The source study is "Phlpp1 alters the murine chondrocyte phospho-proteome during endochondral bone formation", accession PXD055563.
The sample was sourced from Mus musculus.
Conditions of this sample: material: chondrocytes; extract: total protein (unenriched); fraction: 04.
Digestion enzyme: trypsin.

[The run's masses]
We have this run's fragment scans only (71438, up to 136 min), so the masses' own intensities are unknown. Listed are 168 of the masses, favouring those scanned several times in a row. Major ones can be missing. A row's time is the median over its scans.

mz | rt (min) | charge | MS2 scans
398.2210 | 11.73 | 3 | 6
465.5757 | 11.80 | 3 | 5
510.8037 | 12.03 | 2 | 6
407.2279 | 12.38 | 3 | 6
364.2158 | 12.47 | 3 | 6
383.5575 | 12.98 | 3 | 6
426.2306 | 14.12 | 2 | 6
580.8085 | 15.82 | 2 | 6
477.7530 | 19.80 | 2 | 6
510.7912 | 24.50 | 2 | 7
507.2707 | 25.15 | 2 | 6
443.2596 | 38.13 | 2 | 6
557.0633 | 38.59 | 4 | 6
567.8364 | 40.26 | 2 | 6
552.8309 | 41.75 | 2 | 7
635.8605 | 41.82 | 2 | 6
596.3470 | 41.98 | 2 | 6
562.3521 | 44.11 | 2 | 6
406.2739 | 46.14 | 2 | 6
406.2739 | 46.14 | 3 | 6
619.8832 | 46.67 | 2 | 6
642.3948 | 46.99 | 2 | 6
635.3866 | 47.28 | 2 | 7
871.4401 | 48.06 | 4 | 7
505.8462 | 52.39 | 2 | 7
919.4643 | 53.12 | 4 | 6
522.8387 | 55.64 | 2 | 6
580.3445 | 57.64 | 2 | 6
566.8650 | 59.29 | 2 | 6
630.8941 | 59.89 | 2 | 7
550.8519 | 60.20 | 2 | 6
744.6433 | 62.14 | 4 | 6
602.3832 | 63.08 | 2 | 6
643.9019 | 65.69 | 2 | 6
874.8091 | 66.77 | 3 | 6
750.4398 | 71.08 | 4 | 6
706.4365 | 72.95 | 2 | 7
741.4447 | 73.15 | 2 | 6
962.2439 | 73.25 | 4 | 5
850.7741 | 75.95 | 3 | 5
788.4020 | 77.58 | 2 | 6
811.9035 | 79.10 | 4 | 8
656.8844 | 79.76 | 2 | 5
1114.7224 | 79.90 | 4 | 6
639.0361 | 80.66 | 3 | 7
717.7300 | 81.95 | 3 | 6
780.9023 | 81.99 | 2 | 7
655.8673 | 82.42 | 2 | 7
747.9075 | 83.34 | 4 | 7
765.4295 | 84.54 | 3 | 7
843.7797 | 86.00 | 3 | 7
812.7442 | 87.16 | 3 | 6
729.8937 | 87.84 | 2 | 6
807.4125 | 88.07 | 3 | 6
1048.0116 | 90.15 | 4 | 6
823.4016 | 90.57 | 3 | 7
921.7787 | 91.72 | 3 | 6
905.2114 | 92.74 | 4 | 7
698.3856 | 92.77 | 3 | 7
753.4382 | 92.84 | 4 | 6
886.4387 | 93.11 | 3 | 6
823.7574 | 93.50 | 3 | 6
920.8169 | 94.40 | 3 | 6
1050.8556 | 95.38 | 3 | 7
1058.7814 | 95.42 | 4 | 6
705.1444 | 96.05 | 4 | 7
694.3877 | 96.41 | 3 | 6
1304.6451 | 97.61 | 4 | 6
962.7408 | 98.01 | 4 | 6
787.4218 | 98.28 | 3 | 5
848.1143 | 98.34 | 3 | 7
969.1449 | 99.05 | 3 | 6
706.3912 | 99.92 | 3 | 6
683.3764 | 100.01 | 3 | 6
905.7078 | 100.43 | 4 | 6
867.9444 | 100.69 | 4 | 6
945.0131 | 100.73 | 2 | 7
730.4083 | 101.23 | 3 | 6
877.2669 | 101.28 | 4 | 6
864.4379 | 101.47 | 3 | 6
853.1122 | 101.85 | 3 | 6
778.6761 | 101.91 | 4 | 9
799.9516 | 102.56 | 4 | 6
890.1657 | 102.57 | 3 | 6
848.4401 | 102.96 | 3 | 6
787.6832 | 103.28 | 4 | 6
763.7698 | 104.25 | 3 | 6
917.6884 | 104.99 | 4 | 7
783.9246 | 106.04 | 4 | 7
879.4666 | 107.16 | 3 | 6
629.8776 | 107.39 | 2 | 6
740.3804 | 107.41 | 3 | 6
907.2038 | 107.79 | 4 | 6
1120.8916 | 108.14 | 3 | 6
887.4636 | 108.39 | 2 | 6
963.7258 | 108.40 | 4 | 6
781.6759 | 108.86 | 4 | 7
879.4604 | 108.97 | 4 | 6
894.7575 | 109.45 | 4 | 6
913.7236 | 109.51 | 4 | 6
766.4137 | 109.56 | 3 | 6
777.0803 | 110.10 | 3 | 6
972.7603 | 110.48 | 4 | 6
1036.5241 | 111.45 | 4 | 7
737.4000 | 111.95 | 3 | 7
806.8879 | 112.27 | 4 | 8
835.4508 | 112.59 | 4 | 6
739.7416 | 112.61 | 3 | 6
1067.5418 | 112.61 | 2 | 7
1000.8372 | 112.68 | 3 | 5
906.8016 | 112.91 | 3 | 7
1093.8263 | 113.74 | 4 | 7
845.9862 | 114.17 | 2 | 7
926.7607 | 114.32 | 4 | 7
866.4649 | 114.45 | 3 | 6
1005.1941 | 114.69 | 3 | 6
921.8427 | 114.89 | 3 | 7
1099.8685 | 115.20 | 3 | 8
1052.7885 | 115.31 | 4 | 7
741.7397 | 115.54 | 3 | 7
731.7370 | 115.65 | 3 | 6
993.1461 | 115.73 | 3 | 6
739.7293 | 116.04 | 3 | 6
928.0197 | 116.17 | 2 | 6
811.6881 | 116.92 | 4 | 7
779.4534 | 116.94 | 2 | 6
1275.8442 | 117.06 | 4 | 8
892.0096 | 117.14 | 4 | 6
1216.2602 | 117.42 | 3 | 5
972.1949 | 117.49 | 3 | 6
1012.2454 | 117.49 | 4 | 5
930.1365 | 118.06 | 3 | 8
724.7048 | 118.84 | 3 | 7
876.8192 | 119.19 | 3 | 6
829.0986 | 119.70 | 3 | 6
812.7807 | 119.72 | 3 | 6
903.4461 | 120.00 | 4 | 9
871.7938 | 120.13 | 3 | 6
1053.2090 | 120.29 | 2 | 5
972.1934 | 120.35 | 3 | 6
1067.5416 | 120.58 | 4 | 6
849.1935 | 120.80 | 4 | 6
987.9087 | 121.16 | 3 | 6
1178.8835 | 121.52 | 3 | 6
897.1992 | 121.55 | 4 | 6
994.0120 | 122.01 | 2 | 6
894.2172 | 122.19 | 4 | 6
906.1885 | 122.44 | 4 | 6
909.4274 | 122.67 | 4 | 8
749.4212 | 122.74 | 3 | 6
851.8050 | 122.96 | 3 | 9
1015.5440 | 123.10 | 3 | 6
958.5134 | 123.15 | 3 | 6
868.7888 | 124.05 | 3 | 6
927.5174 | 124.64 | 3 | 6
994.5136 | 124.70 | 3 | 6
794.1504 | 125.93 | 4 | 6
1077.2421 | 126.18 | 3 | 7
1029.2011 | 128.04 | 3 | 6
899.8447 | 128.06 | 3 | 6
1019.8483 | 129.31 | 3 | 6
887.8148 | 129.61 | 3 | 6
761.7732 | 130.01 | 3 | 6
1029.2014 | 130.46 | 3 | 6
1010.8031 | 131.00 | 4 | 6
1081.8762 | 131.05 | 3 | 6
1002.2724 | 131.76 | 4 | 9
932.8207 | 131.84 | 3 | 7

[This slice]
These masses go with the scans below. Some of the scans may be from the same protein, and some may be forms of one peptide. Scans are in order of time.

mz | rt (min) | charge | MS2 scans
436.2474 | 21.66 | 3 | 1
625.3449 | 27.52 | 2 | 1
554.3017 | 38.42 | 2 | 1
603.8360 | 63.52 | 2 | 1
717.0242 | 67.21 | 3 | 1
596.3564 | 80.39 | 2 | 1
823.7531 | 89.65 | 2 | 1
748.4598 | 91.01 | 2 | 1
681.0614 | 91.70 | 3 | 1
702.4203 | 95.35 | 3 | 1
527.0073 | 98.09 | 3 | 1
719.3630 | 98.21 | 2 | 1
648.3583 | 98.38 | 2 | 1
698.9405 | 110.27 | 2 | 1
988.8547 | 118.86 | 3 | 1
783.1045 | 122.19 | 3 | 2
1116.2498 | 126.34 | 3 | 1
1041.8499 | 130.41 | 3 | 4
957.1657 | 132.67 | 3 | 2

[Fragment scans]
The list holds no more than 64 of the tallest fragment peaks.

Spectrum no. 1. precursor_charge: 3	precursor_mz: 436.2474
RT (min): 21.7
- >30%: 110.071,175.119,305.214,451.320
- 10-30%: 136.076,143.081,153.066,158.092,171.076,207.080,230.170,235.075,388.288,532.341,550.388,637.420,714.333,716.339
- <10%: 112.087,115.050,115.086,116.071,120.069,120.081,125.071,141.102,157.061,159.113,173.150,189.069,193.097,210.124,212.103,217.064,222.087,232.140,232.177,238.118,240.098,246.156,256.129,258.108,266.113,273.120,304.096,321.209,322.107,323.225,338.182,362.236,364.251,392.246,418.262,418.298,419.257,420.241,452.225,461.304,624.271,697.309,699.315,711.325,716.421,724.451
Peptide candidates: no confident match

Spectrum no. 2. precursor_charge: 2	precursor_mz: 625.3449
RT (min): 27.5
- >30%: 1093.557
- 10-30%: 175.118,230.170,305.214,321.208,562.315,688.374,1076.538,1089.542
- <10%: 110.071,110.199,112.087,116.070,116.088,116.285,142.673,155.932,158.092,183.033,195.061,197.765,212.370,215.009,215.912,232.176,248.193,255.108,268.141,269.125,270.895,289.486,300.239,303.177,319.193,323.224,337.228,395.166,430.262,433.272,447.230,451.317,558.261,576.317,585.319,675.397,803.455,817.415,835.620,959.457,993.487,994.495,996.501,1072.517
Peptide candidates: {"[TMTpro]-QELQGSQR": "99%"}
From: Rootletin (Crocc, Q8CJ40)
Peaks accounted for: 175.118 y_1; 562.315 b_2; 305.214 tag ion; 688.374 y_6; 433.272 b_1; 158.092 y_1-NH3; 817.415 y_7; 675.397 b_3; 803.455 b_4; 558.261 y_5-NH3; 303.177 y_2; 447.230 y_4; 112.087 imm R-NH3

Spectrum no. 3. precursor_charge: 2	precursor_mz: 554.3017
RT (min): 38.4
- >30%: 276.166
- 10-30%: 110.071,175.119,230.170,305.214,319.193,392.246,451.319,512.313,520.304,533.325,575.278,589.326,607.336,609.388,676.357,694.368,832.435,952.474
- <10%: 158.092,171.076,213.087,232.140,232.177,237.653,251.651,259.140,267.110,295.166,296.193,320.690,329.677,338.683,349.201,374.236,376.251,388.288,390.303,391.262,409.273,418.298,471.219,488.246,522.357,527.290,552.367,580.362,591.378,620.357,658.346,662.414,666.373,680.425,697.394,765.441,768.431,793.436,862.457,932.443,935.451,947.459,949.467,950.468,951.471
Peptide candidates: {"[TMTpro]-IDSPDTR": "95%"}
From: 5'-3' exoribonuclease 1 (Xrn1, P97789)
Peaks accounted for: 276.166 y_2; 575.278 y_5; 175.119 y_1; 533.325 b_2; 305.214 tag ion; 832.435 b_5; 259.140 y_2-NH3; 418.298 b_1; 620.357 b_3; 471.219 y_4-NH3; 158.092 y_1-NH3; 390.303 a_1; 488.246 y_4

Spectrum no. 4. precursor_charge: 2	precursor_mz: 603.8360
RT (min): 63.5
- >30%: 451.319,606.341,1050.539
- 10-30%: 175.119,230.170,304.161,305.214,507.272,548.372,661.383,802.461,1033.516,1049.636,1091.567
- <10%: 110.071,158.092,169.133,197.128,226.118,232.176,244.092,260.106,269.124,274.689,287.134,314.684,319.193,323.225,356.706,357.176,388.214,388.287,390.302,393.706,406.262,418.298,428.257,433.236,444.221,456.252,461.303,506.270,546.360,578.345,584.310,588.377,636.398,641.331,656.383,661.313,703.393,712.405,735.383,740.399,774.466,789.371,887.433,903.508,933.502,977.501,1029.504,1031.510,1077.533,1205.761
Peptide candidates: {"[TMTpro]-LQDLEER": "98%"}
From: Pre-mRNA-splicing factor ATP-dependent RNA helicase DHX16 (Dhx16, Q921Y1)
Peaks accounted for: 304.161 y_2; 175.119 y_1; 661.383 b_3; 305.214 tag ion; 774.466 b_4; 418.298 b_1; 546.360 b_2; 903.508 b_5; 287.134 y_2-NH3; 158.092 y_1-NH3; 789.371 y_6; 390.302 a_1; 661.313 y_5
Likely also present: [TMTpro]-SDVPVMQSNPK[TMTpro], charge 3, m/z 604.01; its peaks: 451.319 y_1; 507.272 b_2; 548.372 y_2; 606.341 b_3; 703.393 b_4; 802.461 b_5; 933.502 b_6

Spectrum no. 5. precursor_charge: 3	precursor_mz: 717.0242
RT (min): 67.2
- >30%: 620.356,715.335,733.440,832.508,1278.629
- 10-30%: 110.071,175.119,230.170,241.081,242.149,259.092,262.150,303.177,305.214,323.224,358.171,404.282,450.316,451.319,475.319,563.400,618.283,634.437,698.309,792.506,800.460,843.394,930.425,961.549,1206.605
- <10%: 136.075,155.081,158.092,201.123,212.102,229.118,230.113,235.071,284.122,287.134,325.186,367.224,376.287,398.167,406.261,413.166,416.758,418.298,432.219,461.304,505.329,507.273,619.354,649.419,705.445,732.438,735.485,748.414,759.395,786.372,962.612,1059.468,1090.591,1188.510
Peptide candidates: {"[TMTpro]-TVDIVEEESGAPGEEQR": "99%"}
From: Pre-mRNA-splicing factor ATP-dependent RNA helicase DHX16 (Dhx16, Q921Y1)
Peaks accounted for: 620.356 b_3; 733.440 b_4; 715.335 y_6; 832.508 b_5; 843.394 y_8; 930.425 y_9; 175.119 y_1; 961.549 b_6; 303.177 y_2; 241.081 internal EE-H2O; 618.283 y_5; 259.092 internal EE; 305.214 tag ion; 358.171 y_6²⁺; 698.309 y_6-NH3; 406.261 b_1; 505.329 b_2; 1059.468 y_10; 786.372 y_7; 413.166 internal PGEE; 1188.510 y_11; 229.118 internal DI; 432.219 y_3; 284.122 internal PGE; 1090.591 b_7; 155.081 internal PG; 201.123 internal DI-CO; 158.092 y_1-NH3; 705.445 a_4

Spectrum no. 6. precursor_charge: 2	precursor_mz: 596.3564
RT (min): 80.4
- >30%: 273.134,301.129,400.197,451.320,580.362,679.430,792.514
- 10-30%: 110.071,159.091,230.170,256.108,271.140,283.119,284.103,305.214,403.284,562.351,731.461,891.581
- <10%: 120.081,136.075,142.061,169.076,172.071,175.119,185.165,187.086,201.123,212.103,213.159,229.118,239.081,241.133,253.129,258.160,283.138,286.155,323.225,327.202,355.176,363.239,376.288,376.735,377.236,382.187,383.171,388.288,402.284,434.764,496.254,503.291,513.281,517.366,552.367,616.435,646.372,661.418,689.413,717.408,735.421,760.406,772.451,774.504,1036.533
Peptide candidates: {"NWVLVEK[TMTpro]": "99%"}
From: Adenosine kinase (Adk, P55264)
Peaks accounted for: 273.134 a_2; 301.129 b_2; 400.197 b_3; 580.362 y_2; 451.320 y_1; 679.430 y_3; 792.514 y_4; 159.091 imm W; 284.103 b_2-NH3; 891.581 y_5; 562.351 y_2-H2O; 305.214 tag ion; 283.119 b_2-H2O; 383.171 b_3-NH3; 185.165 internal VL-CO; 213.159 internal VL; 258.160 internal WV-CO; 286.155 internal WV; 513.281 b_4; 661.418 y_3-H2O; 201.123 internal VE-CO; 382.187 b_3-H2O; 774.504 y_4-H2O; 496.254 b_4-NH3; 229.118 internal VE

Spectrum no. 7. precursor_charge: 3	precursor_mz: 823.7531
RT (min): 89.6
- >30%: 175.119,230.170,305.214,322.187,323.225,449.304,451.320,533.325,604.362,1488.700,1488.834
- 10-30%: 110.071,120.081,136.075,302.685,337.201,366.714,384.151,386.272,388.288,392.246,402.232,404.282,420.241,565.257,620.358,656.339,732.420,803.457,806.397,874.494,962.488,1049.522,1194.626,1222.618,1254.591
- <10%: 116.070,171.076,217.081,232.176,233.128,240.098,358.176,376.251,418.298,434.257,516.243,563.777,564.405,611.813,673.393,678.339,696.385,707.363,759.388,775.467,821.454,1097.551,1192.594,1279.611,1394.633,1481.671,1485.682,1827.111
Peptide candidates: {"[TMTpro]-DLAQAALSDTESGVQLSSSER with an M+1 precursor": "99%"}
From: Rootletin (Crocc, Q8CJ40)
Peaks accounted for: 604.362 b_3; 305.214 tag ion; 175.119 y_1; 533.325 b_2; 803.457 b_5; 874.494 b_6; 1049.522 y_10; 732.420 b_4; 420.241 b_1; 962.488 y_9; 565.257 y_5; 806.397 y_7; 392.246 a_1; 775.467 a_5; 1279.611 y_12; 1394.633 y_13; 678.339 y_6; 1481.671 y_14

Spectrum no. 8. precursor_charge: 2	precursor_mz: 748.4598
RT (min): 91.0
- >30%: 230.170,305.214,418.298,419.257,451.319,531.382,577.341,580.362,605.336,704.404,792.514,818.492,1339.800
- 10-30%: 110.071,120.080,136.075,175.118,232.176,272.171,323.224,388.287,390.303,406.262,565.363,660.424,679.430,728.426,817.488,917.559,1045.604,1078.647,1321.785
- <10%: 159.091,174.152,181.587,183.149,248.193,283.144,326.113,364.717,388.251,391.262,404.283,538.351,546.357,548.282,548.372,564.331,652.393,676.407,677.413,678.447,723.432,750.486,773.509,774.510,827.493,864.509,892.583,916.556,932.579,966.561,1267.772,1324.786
Against scan 6, the neutral mass is about 304.21 Da heavier. Shared peaks include that scan's y_1, y_2, y_3 and y_4. Shifted by that mass: scan 6's b_2 to 605.336, b_3 to 704.404, b_4 to 817.488.
Peptide candidates: {"[TMTpro]-NWVLVEK[TMTpro]": "99%"}
From: Adenosine kinase (Adk, P55264)
Peaks accounted for: 451.319 y_1; 305.214 tag ion; 419.257 b_1; 704.404 b_3; 605.336 b_2; 792.514 y_4; 577.341 a_2; 580.362 y_2; 679.430 y_3; 817.488 b_4; 1045.604 b_6; 676.407 a_3; 159.091 imm W; 916.556 b_5; 391.262 a_1; 774.510 y_4-H2O; 388.251 y_4-NH3²⁺

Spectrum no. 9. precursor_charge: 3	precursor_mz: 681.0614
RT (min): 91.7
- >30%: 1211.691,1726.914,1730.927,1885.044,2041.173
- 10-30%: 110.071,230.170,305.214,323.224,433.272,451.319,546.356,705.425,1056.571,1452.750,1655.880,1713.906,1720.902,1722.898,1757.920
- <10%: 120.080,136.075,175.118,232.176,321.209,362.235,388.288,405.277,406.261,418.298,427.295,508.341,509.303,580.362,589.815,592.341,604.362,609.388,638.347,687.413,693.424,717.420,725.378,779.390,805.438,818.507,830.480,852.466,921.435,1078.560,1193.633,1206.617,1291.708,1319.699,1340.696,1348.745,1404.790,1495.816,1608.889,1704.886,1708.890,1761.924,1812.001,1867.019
Peptide candidates: {"[TMTpro]-QLTRREMEIEK[TMTpro]": "90%"}
From: RNA-binding protein 41 (Rbm41, Q8JZV4)
Peaks accounted for: 2041.173 prec; 451.319 y_1; 433.272 b_1; 305.214 tag ion; 546.356 b_2; 580.362 y_2; 405.277 a_1; 1495.816 y_9

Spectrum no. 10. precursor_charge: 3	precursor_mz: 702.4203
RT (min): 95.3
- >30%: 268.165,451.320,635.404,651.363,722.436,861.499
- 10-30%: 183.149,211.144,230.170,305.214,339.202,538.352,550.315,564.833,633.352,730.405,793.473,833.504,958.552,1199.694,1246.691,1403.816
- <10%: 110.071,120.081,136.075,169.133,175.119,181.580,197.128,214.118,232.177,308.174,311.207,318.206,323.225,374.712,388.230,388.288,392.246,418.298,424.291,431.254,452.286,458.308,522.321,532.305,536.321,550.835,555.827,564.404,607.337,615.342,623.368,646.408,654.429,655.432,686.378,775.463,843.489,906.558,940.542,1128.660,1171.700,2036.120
Peptide candidates: {"[TMTpro]-SGTTPLPLGAIASPSK[TMTpro]": "99%"}
From: Zinc finger protein 385B (Znf385b, Q8BXJ8)
Peaks accounted for: 861.499 b_6; 635.404 y_3; 651.363 b_4; 268.165 internal PLG; 451.320 y_1; 722.436 y_4; 958.552 b_7; 339.202 internal PLGA; 633.352 b_4-H2O; 793.473 y_5; 183.149 internal PL-CO; 833.504 a_6; 538.352 y_2; 1199.694 b_10; 305.214 tag ion; 211.144 internal PL; 730.405 b_5-H2O; 550.315 b_3; 1171.700 a_10; 318.206 y_3²⁺; 392.246 b_1; 431.254 b_2-H2O; 775.463 y_5-H2O; 940.542 b_7-H2O; 623.368 a_4; 843.489 b_6-H2O; 1128.660 b_9; 452.286 internal PLGAI; 906.558 y_6; 522.321 a_3; 532.305 b_3-H2O

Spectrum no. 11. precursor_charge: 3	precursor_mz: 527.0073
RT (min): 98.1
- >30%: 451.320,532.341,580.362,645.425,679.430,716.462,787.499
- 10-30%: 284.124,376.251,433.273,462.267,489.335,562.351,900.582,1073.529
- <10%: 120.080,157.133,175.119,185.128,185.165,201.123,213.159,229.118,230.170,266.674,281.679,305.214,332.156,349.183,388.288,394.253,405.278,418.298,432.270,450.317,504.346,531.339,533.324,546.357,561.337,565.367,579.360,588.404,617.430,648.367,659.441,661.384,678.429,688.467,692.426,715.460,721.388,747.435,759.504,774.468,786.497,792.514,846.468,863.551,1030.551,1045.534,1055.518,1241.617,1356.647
Peptide candidates: {"[TMTpro]-QVLAAIVEK[TMTpro]": "99%"}
From: Phosphoacetylglucosamine mutase (Pgm3, Q9CYR6)
Peaks accounted for: 716.462 b_4; 787.499 b_5; 645.425 b_3; 532.341 b_2; 580.362 y_2; 451.320 y_1; 679.430 y_3; 433.273 b_1; 562.351 y_2-H2O; 900.582 b_6; 305.214 tag ion; 185.165 internal VL-CO; 792.514 y_4; 201.123 internal VE-CO; 504.346 a_2; 759.504 a_5; 281.679 y_2-H2O²⁺; 229.118 internal VE; 157.133 internal LA-CO; 185.128 internal LA; 863.551 y_5; 405.278 a_1; 213.159 internal VL; 688.467 a_4; 617.430 a_3

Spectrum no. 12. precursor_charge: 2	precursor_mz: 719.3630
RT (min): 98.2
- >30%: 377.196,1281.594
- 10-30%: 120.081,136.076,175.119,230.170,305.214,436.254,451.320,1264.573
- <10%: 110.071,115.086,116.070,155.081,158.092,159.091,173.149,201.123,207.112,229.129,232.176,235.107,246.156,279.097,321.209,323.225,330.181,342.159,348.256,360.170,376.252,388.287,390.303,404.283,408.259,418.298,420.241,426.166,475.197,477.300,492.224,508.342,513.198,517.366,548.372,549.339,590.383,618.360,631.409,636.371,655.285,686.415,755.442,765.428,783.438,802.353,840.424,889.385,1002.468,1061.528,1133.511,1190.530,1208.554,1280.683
Peptide candidates: {"[TMTpro]-MISFYDMAR": "99%"}
From: V-type proton ATPase catalytic subunit A (Atp6v1a, P50516)
Peaks accounted for: 377.196 y_3; 175.119 y_1; 305.214 tag ion; 120.081 imm F; 436.254 b_1; 136.076 imm Y; 1061.528 b_6; 549.339 b_2; 783.438 b_4; 636.371 b_3; 158.092 y_1-NH3; 889.385 y_7; 1002.468 y_8; 229.129 y_2-NH3; 426.166 internal FYD; 408.259 a_1; 765.428 b_4-H2O; 360.170 y_3-NH3; 513.198 internal SFYD; 492.224 y_4; 475.197 y_4-NH3; 279.097 internal YD; 246.156 y_2; 235.107 internal SF; 207.112 internal SF-CO; 802.353 y_6; 755.442 a_4; 618.360 b_3-H2O; 655.285 y_5; 201.123 internal IS

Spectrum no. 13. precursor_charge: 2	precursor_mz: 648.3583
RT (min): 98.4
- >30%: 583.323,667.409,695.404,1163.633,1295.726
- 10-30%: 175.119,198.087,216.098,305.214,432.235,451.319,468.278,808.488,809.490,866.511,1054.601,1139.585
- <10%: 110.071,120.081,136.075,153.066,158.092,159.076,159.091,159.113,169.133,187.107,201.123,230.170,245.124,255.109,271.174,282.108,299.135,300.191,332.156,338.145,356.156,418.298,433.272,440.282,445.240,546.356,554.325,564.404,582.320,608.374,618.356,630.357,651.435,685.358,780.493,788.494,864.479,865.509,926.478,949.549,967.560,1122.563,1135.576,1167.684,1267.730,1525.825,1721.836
Peptide candidates: {"[TMTpro]-MISLDAWR": "85%"}
From: 5'-3' exoribonuclease 1 (Xrn1, P97789)
Peaks accounted for: 175.119 y_1; 432.235 y_3; 305.214 tag ion; 158.092 y_1-NH3; 864.479 b_5; 159.091 imm W; 608.374 a_3; 618.356 b_3-H2O

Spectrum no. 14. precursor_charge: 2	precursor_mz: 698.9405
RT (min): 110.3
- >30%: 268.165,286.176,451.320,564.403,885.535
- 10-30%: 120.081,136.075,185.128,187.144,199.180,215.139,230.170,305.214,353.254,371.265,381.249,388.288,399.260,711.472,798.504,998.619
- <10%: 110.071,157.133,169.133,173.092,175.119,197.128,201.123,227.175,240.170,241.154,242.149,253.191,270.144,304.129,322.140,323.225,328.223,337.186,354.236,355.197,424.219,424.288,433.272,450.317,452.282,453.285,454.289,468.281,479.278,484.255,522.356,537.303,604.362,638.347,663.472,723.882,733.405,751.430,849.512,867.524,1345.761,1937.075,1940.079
Peptide candidates: {"IATLISSFLK[TMTpro]": "99%"}
From: Phosphoacetylglucosamine mutase (Pgm3, Q9CYR6)
Peaks accounted for: 451.320 y_1; 268.165 b_3-H2O; 885.535 y_5; 564.403 y_2; 286.176 b_3; 185.128 b_2; 798.504 y_4; 381.249 b_4-H2O; 711.472 y_3; 305.214 tag ion; 187.144 internal TL-CO; 215.139 internal TL; 120.081 imm F; 998.619 y_6; 399.260 b_4; 371.265 a_4; 199.180 internal LI-CO; 227.175 internal LI; 157.133 a_2; 304.129 internal SSF-H2O; 173.092 internal AT; 867.524 y_5-H2O; 328.223 internal TLI; 201.123 internal IS; 197.128 internal TL-H2O; 322.140 internal SSF

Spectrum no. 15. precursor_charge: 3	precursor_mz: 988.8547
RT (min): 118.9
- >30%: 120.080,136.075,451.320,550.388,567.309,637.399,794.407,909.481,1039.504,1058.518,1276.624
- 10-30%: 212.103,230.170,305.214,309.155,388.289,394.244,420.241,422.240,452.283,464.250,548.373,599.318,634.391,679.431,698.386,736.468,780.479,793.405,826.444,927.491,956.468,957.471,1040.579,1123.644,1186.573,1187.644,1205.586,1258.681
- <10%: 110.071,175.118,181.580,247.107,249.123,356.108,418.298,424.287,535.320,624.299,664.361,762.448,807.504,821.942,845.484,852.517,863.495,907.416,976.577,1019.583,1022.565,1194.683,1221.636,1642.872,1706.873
Peptide candidates: {"[TMTpro]-FM[Oxidation]VQTIFAPPNISDM[Oxidation]EAVWK[TMTpro]": "99%"}
From: Vesicle-associated membrane protein-associated protein A (Vapa, Q9WV55)
Peaks accounted for: 451.320 y_1; 909.481 b_5-H2O; 637.399 y_2; 120.080 imm F; 927.491 b_5; 599.318 b_2; 698.386 b_3; 305.214 tag ion; 1187.644 b_7; 452.283 b_1; 826.444 b_4; 1258.681 b_8; 422.240 internal PPNI; 736.468 y_3; 309.155 internal PPN; 1040.579 b_6; 1123.644 b_7-CH4SO; 634.391 b_3-CH4SO; 807.504 y_4; 1194.683 b_8-CH4SO; 1706.873 y_12; 1022.565 b_6-H2O; 976.577 b_6-CH4SO; 624.299 internal PPNISD; 762.448 b_4-CH4SO; 424.287 a_1; 863.495 b_5-CH4SO; 535.320 b_2-CH4SO; 1642.872 y_12-CH4SO; 1221.636 y_8-CH4SO; 1019.583 y_6-CH4SO
Likely also present: [TMTpro]-DFPEYTFAIADEEDYATEVK[TMTpro], charge 3, m/z 987.82; its peaks: 550.388 y_2; 567.309 b_2; 664.361 b_3; 679.431 y_3; 780.479 y_4; 793.405 b_4; 956.468 b_5

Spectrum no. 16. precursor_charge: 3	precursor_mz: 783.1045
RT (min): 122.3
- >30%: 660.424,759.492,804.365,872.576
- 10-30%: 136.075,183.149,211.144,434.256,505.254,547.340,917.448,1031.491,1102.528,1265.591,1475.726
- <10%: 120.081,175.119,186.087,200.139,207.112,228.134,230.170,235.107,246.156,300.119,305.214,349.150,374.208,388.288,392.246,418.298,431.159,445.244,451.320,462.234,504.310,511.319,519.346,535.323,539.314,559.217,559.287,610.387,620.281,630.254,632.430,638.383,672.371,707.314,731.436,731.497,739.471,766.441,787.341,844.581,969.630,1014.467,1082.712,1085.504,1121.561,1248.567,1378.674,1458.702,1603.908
Peptide candidates: {"[TMTpro]-ELLVLPIYANLPSDMQAR": "99%"}
From: Pre-mRNA-splicing factor ATP-dependent RNA helicase DHX16 (Dhx16, Q921Y1)
Peaks accounted for: 759.492 b_4; 804.365 y_7; 872.576 b_5; 660.424 b_3; 547.340 b_2; 505.254 y_4; 1031.491 y_9; 183.149 internal LP-CO; 1102.528 y_10; 434.256 b_1; 1265.591 y_11; 136.075 imm Y; 211.144 internal LP; 1475.726 y_13; 917.448 y_8; 374.208 internal PIY; 175.119 y_1; 1082.712 b_7; 787.341 y_7-NH3; 632.430 a_3; 707.314 y_6; 349.150 internal YAN; 300.119 internal PSD; 305.214 tag ion; 1248.567 y_11-NH3; 1014.467 y_9-NH3; 731.497 a_4; 445.244 internal PIYA; 559.287 internal PIYAN; 969.630 b_6; 235.107 internal YA; 207.112 internal YA-CO; 1085.504 y_10-NH3; 844.581 a_5; 620.281 y_5; 228.134 internal NL; 559.217 internal PSDMQ; 672.371 internal PIYANL; 1458.702 y_13-NH3; 1378.674 y_12; 519.346 a_2; 431.159 internal PSDM; 186.087 internal AN; 246.156 y_2; 630.254 internal PSDMQA; 462.234 internal IYAN; 200.139 internal NL-CO

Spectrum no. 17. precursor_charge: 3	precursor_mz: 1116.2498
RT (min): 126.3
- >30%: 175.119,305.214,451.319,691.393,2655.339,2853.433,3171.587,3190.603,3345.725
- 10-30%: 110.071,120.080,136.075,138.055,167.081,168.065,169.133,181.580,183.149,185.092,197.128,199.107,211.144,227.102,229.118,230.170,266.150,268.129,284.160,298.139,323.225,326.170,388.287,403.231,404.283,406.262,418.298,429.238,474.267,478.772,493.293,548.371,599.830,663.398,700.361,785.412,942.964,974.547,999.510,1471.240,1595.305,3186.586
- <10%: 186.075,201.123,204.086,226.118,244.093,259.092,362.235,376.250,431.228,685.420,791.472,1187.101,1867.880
Peptide candidates: {"[TMTpro]-TSPTPSVFVELGEEELEAVTARPEAVER": "90%"}
From: Bcl-2-like protein 13 (Bcl2l13, P59017)
Peaks accounted for: 175.119 y_1; 691.393 b_4; 305.214 tag ion; 120.080 imm F; 700.361 y_6; 406.262 b_1; 474.267 y_4; 493.293 b_2; 999.510 y_18²⁺; 974.547 b_7; 266.150 internal PSV-H2O; 403.231 y_3; 599.830 y_11²⁺; 663.398 a_4; 1471.240 y_27²⁺; 298.139 internal PEA; 942.964 y_17²⁺; 785.412 y_14²⁺; 284.160 internal PSV; 431.228 internal PSVF; 1187.101 y_21²⁺

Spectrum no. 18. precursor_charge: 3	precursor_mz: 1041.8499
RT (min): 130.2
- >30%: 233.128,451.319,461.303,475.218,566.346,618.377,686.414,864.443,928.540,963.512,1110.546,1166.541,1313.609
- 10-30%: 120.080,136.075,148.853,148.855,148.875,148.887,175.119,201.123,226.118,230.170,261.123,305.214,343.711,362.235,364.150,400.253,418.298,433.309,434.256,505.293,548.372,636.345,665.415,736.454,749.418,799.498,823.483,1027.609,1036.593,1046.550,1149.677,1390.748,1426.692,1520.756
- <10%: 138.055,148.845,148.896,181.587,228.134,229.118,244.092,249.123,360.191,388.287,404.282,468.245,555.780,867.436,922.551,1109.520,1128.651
Peptide candidates: {"[TMTpro]-EALMDVM[Oxidation]PYVDILFGNETEAATFAR": "99%"}
From: Adenosine kinase (Adk, P55264)
Peaks accounted for: 864.443 b_5; 1110.546 b_7; 1166.541 y_11; 475.218 internal PYVD; 963.512 b_6; 1313.609 y_12; 618.377 b_3; 1426.692 y_13; 1046.550 b_7-CH4SO; 120.080 imm F; 175.119 y_1; 305.214 tag ion; 136.075 imm Y; 636.345 y_6; 505.293 b_2; 434.256 b_1; 749.418 b_4; 1520.756 b_11-CH4SO; 1109.520 y_10; 360.191 internal PYV

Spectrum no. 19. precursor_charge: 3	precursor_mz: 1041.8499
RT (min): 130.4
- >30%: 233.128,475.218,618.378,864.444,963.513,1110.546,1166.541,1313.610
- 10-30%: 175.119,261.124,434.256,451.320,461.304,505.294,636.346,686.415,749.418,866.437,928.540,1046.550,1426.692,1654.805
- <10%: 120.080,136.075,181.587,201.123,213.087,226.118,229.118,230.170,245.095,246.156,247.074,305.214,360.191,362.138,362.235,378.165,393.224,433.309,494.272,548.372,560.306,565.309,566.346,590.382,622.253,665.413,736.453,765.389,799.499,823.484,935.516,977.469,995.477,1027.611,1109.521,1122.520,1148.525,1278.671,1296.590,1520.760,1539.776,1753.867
Same precursor as scan 18 and at about the same time. Shared peaks include scan 18's b_6, b_7, y_1, y_6, y_10, y_11, y_12 and y_13.
Peptide candidates: {"[TMTpro]-EALMDVM[Oxidation]PYVDILFGNETEAATFAR": "99%"}
From: Adenosine kinase (Adk, P55264)
Peaks accounted for: 864.444 b_5; 1110.546 b_7; 963.513 b_6; 1166.541 y_11; 1313.610 y_12; 475.218 internal PYVD; 233.128 internal PY-CO; 618.378 b_3; 1426.692 y_13; 261.124 internal PY; 1046.550 b_7-CH4SO; 505.294 b_2; 866.437 y_8; 749.418 b_4; 1654.805 y_15; 636.346 y_6; 434.256 b_1; 175.119 y_1; 120.080 imm F; 1539.776 y_14; 995.477 y_9; 360.191 internal PYV; 1520.760 b_11-CH4SO; 247.074 internal MD; 494.272 y_4; 935.516 a_6; 1109.521 y_10; 136.075 imm Y; 1753.867 y_16; 565.309 y_5; 305.214 tag ion; 765.389 y_7; 393.224 y_3; 229.118 internal DI; 1296.590 y_12-NH3; 1148.525 y_11-H2O; 245.095 internal M[Oxidation]P; 201.123 internal DI-CO; 378.165 internal YVD; 590.382 a_3; 246.156 y_2; 362.138 internal DVM[Oxidation]; 977.469 y_9-H2O

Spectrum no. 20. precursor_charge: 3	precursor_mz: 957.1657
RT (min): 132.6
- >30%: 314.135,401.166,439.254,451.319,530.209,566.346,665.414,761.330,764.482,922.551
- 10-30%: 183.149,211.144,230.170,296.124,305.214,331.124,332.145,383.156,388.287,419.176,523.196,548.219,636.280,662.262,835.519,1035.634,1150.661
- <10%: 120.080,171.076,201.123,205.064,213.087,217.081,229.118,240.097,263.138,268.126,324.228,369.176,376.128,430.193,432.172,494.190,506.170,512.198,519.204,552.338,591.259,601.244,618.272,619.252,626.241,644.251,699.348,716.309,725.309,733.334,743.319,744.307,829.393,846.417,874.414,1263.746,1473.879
Peptide candidates: {"[Acetyl]-TSTSENVLFGM[Oxidation]GNPLLDISAVVDK[TMTpro]": "99%"}
From: a variant or close relative of Adenosine kinase (Adk, P55264)
Peaks accounted for: 566.346 y_2; 665.414 y_3; 761.330 b_7; 451.319 y_1; 439.254 internal PLLD; 922.551 y_6; 764.482 y_4; 401.166 b_4-H2O; 314.135 b_3-H2O; 530.209 b_5-H2O; 835.519 y_5; 662.262 b_6; 1150.661 y_8; 211.144 internal PL; 183.149 internal PL-CO; 305.214 tag ion; 332.145 b_3; 331.124 internal SEN; 419.176 b_4; 548.219 b_5; 1035.634 y_7; 846.417 a_8; 743.319 b_7-H2O; 324.228 internal PLL; 213.087 b_2-H2O; 644.251 b_6-H2O; 1263.746 y_9; 201.123 internal IS; 376.128 internal GM[Oxidation]GN; 733.334 a_7; 430.193 internal SENV; 205.064 internal GM[Oxidation]; 744.307 b_7-NH3; 120.080 imm F; 1473.879 y_11; 432.172 internal TSEN; 874.414 b_8; 552.338 internal PLLDI; 229.118 internal LD; 217.081 internal SE

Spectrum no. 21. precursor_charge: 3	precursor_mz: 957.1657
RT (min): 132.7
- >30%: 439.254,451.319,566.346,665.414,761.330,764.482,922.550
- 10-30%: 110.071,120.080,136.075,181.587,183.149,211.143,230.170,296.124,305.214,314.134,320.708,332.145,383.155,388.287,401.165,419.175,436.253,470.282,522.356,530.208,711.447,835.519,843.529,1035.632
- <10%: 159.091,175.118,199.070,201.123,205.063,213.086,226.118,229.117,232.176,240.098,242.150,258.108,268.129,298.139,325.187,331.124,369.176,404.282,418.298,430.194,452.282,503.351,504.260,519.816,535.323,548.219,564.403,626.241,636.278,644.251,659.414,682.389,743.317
Same precursor as scan 20 and at about the same time. Shared peaks include scan 20's b_7, y_1, y_2, y_3, y_4, y_5, y_6 and y_7.
Peptide candidates: {"[Acetyl]-TSTSENVLFGM[Oxidation]GNPLLDISAVVDK[TMTpro]": "90%"}
From: a variant or close relative of Adenosine kinase (Adk, P55264)
Peaks accounted for: 451.319 y_1; 665.414 y_3; 566.346 y_2; 761.330 b_7; 439.254 internal PLLD; 764.482 y_4; 922.550 y_6; 120.080 imm F; 401.165 b_4-H2O; 530.208 b_5-H2O; 835.519 y_5; 183.149 internal PL-CO; 305.214 tag ion; 314.134 b_3-H2O; 211.143 internal PL; 332.145 b_3; 1035.632 y_7; 419.175 b_4; 331.124 internal SEN; 548.219 b_5; 213.086 b_2-H2O; 229.117 internal LD; 743.317 b_7-H2O; 205.063 internal GM[Oxidation]; 325.187 internal NPL; 201.123 internal IS; 430.194 internal SENV; 644.251 b_6-H2O

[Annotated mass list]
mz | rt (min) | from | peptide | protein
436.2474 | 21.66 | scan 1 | unlabelled | -
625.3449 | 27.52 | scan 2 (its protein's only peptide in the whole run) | [TMTpro]-QELQGSQR | Crocc (rests on one peptide)
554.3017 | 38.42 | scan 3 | [TMTpro]-IDSPDTR | Xrn1
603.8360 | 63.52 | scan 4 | [TMTpro]-LQDLEER | Dhx16
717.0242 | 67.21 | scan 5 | [TMTpro]-TVDIVEEESGAPGEEQR | Dhx16
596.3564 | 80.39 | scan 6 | NWVLVEK[TMTpro] | Adk
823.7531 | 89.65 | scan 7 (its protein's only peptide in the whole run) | [TMTpro]-DLAQAALSDTESGVQLSSSER with an M+1 precursor | Crocc (rests on one peptide)
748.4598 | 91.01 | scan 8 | [TMTpro]-NWVLVEK[TMTpro] | Adk
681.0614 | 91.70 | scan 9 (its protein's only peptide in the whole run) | [TMTpro]-QLTRREMEIEK[TMTpro] | Rbm41 (rests on one peptide)
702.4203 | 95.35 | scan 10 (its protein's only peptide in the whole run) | [TMTpro]-SGTTPLPLGAIASPSK[TMTpro] | Znf385b (rests on one peptide)
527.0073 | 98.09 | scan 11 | [TMTpro]-QVLAAIVEK[TMTpro] | Pgm3
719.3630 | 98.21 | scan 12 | [TMTpro]-MISFYDMAR | Atp6v1a
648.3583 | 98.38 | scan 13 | [TMTpro]-MISLDAWR | Xrn1
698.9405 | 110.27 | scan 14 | IATLISSFLK[TMTpro] | Pgm3
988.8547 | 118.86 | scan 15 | [TMTpro]-FM[Oxidation]VQTIFAPPNISDM[Oxidation]EAVWK[TMTpro] | Vapa
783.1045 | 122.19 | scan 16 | [TMTpro]-ELLVLPIYANLPSDMQAR | Dhx16
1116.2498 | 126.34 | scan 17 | [TMTpro]-TSPTPSVFVELGEEELEAVTARPEAVER | Bcl2l13
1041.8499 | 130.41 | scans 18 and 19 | [TMTpro]-EALMDVM[Oxidation]PYVDILFGNETEAATFAR | Adk
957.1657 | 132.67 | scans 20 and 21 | [Acetyl]-TSTSENVLFGM[Oxidation]GNPLLDISAVVDK[TMTpro] | a variant or close relative of Adk

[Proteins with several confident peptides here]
- Scans 2 and 7: 2 peptides of Rootletin (Crocc, Q8CJ40). These scans cover residues 457-477 and 1344-1351 of its 2009 residues.
- Scans 3 and 13: 2 peptides of 5'-3' exoribonuclease 1 (Xrn1, P97789). These scans cover residues 631-638 and 1400-1406 of its 1719 residues.
- Scans 4, 5 and 16: 3 peptides of Pre-mRNA-splicing factor ATP-dependent RNA helicase DHX16 (Dhx16, Q921Y1). These scans cover residues 175-181, 314-330 and 644-661 of its 1044 residues.
- Scans 6, 8, 18, 19, 20 and 21: 3 peptides of Adenosine kinase (Adk, P55264) or of its close relatives.
- Scans 11 and 14: 2 peptides of Phosphoacetylglucosamine mutase (Pgm3, Q9CYR6). These scans cover residues 104-112 and 301-310 of its 542 residues.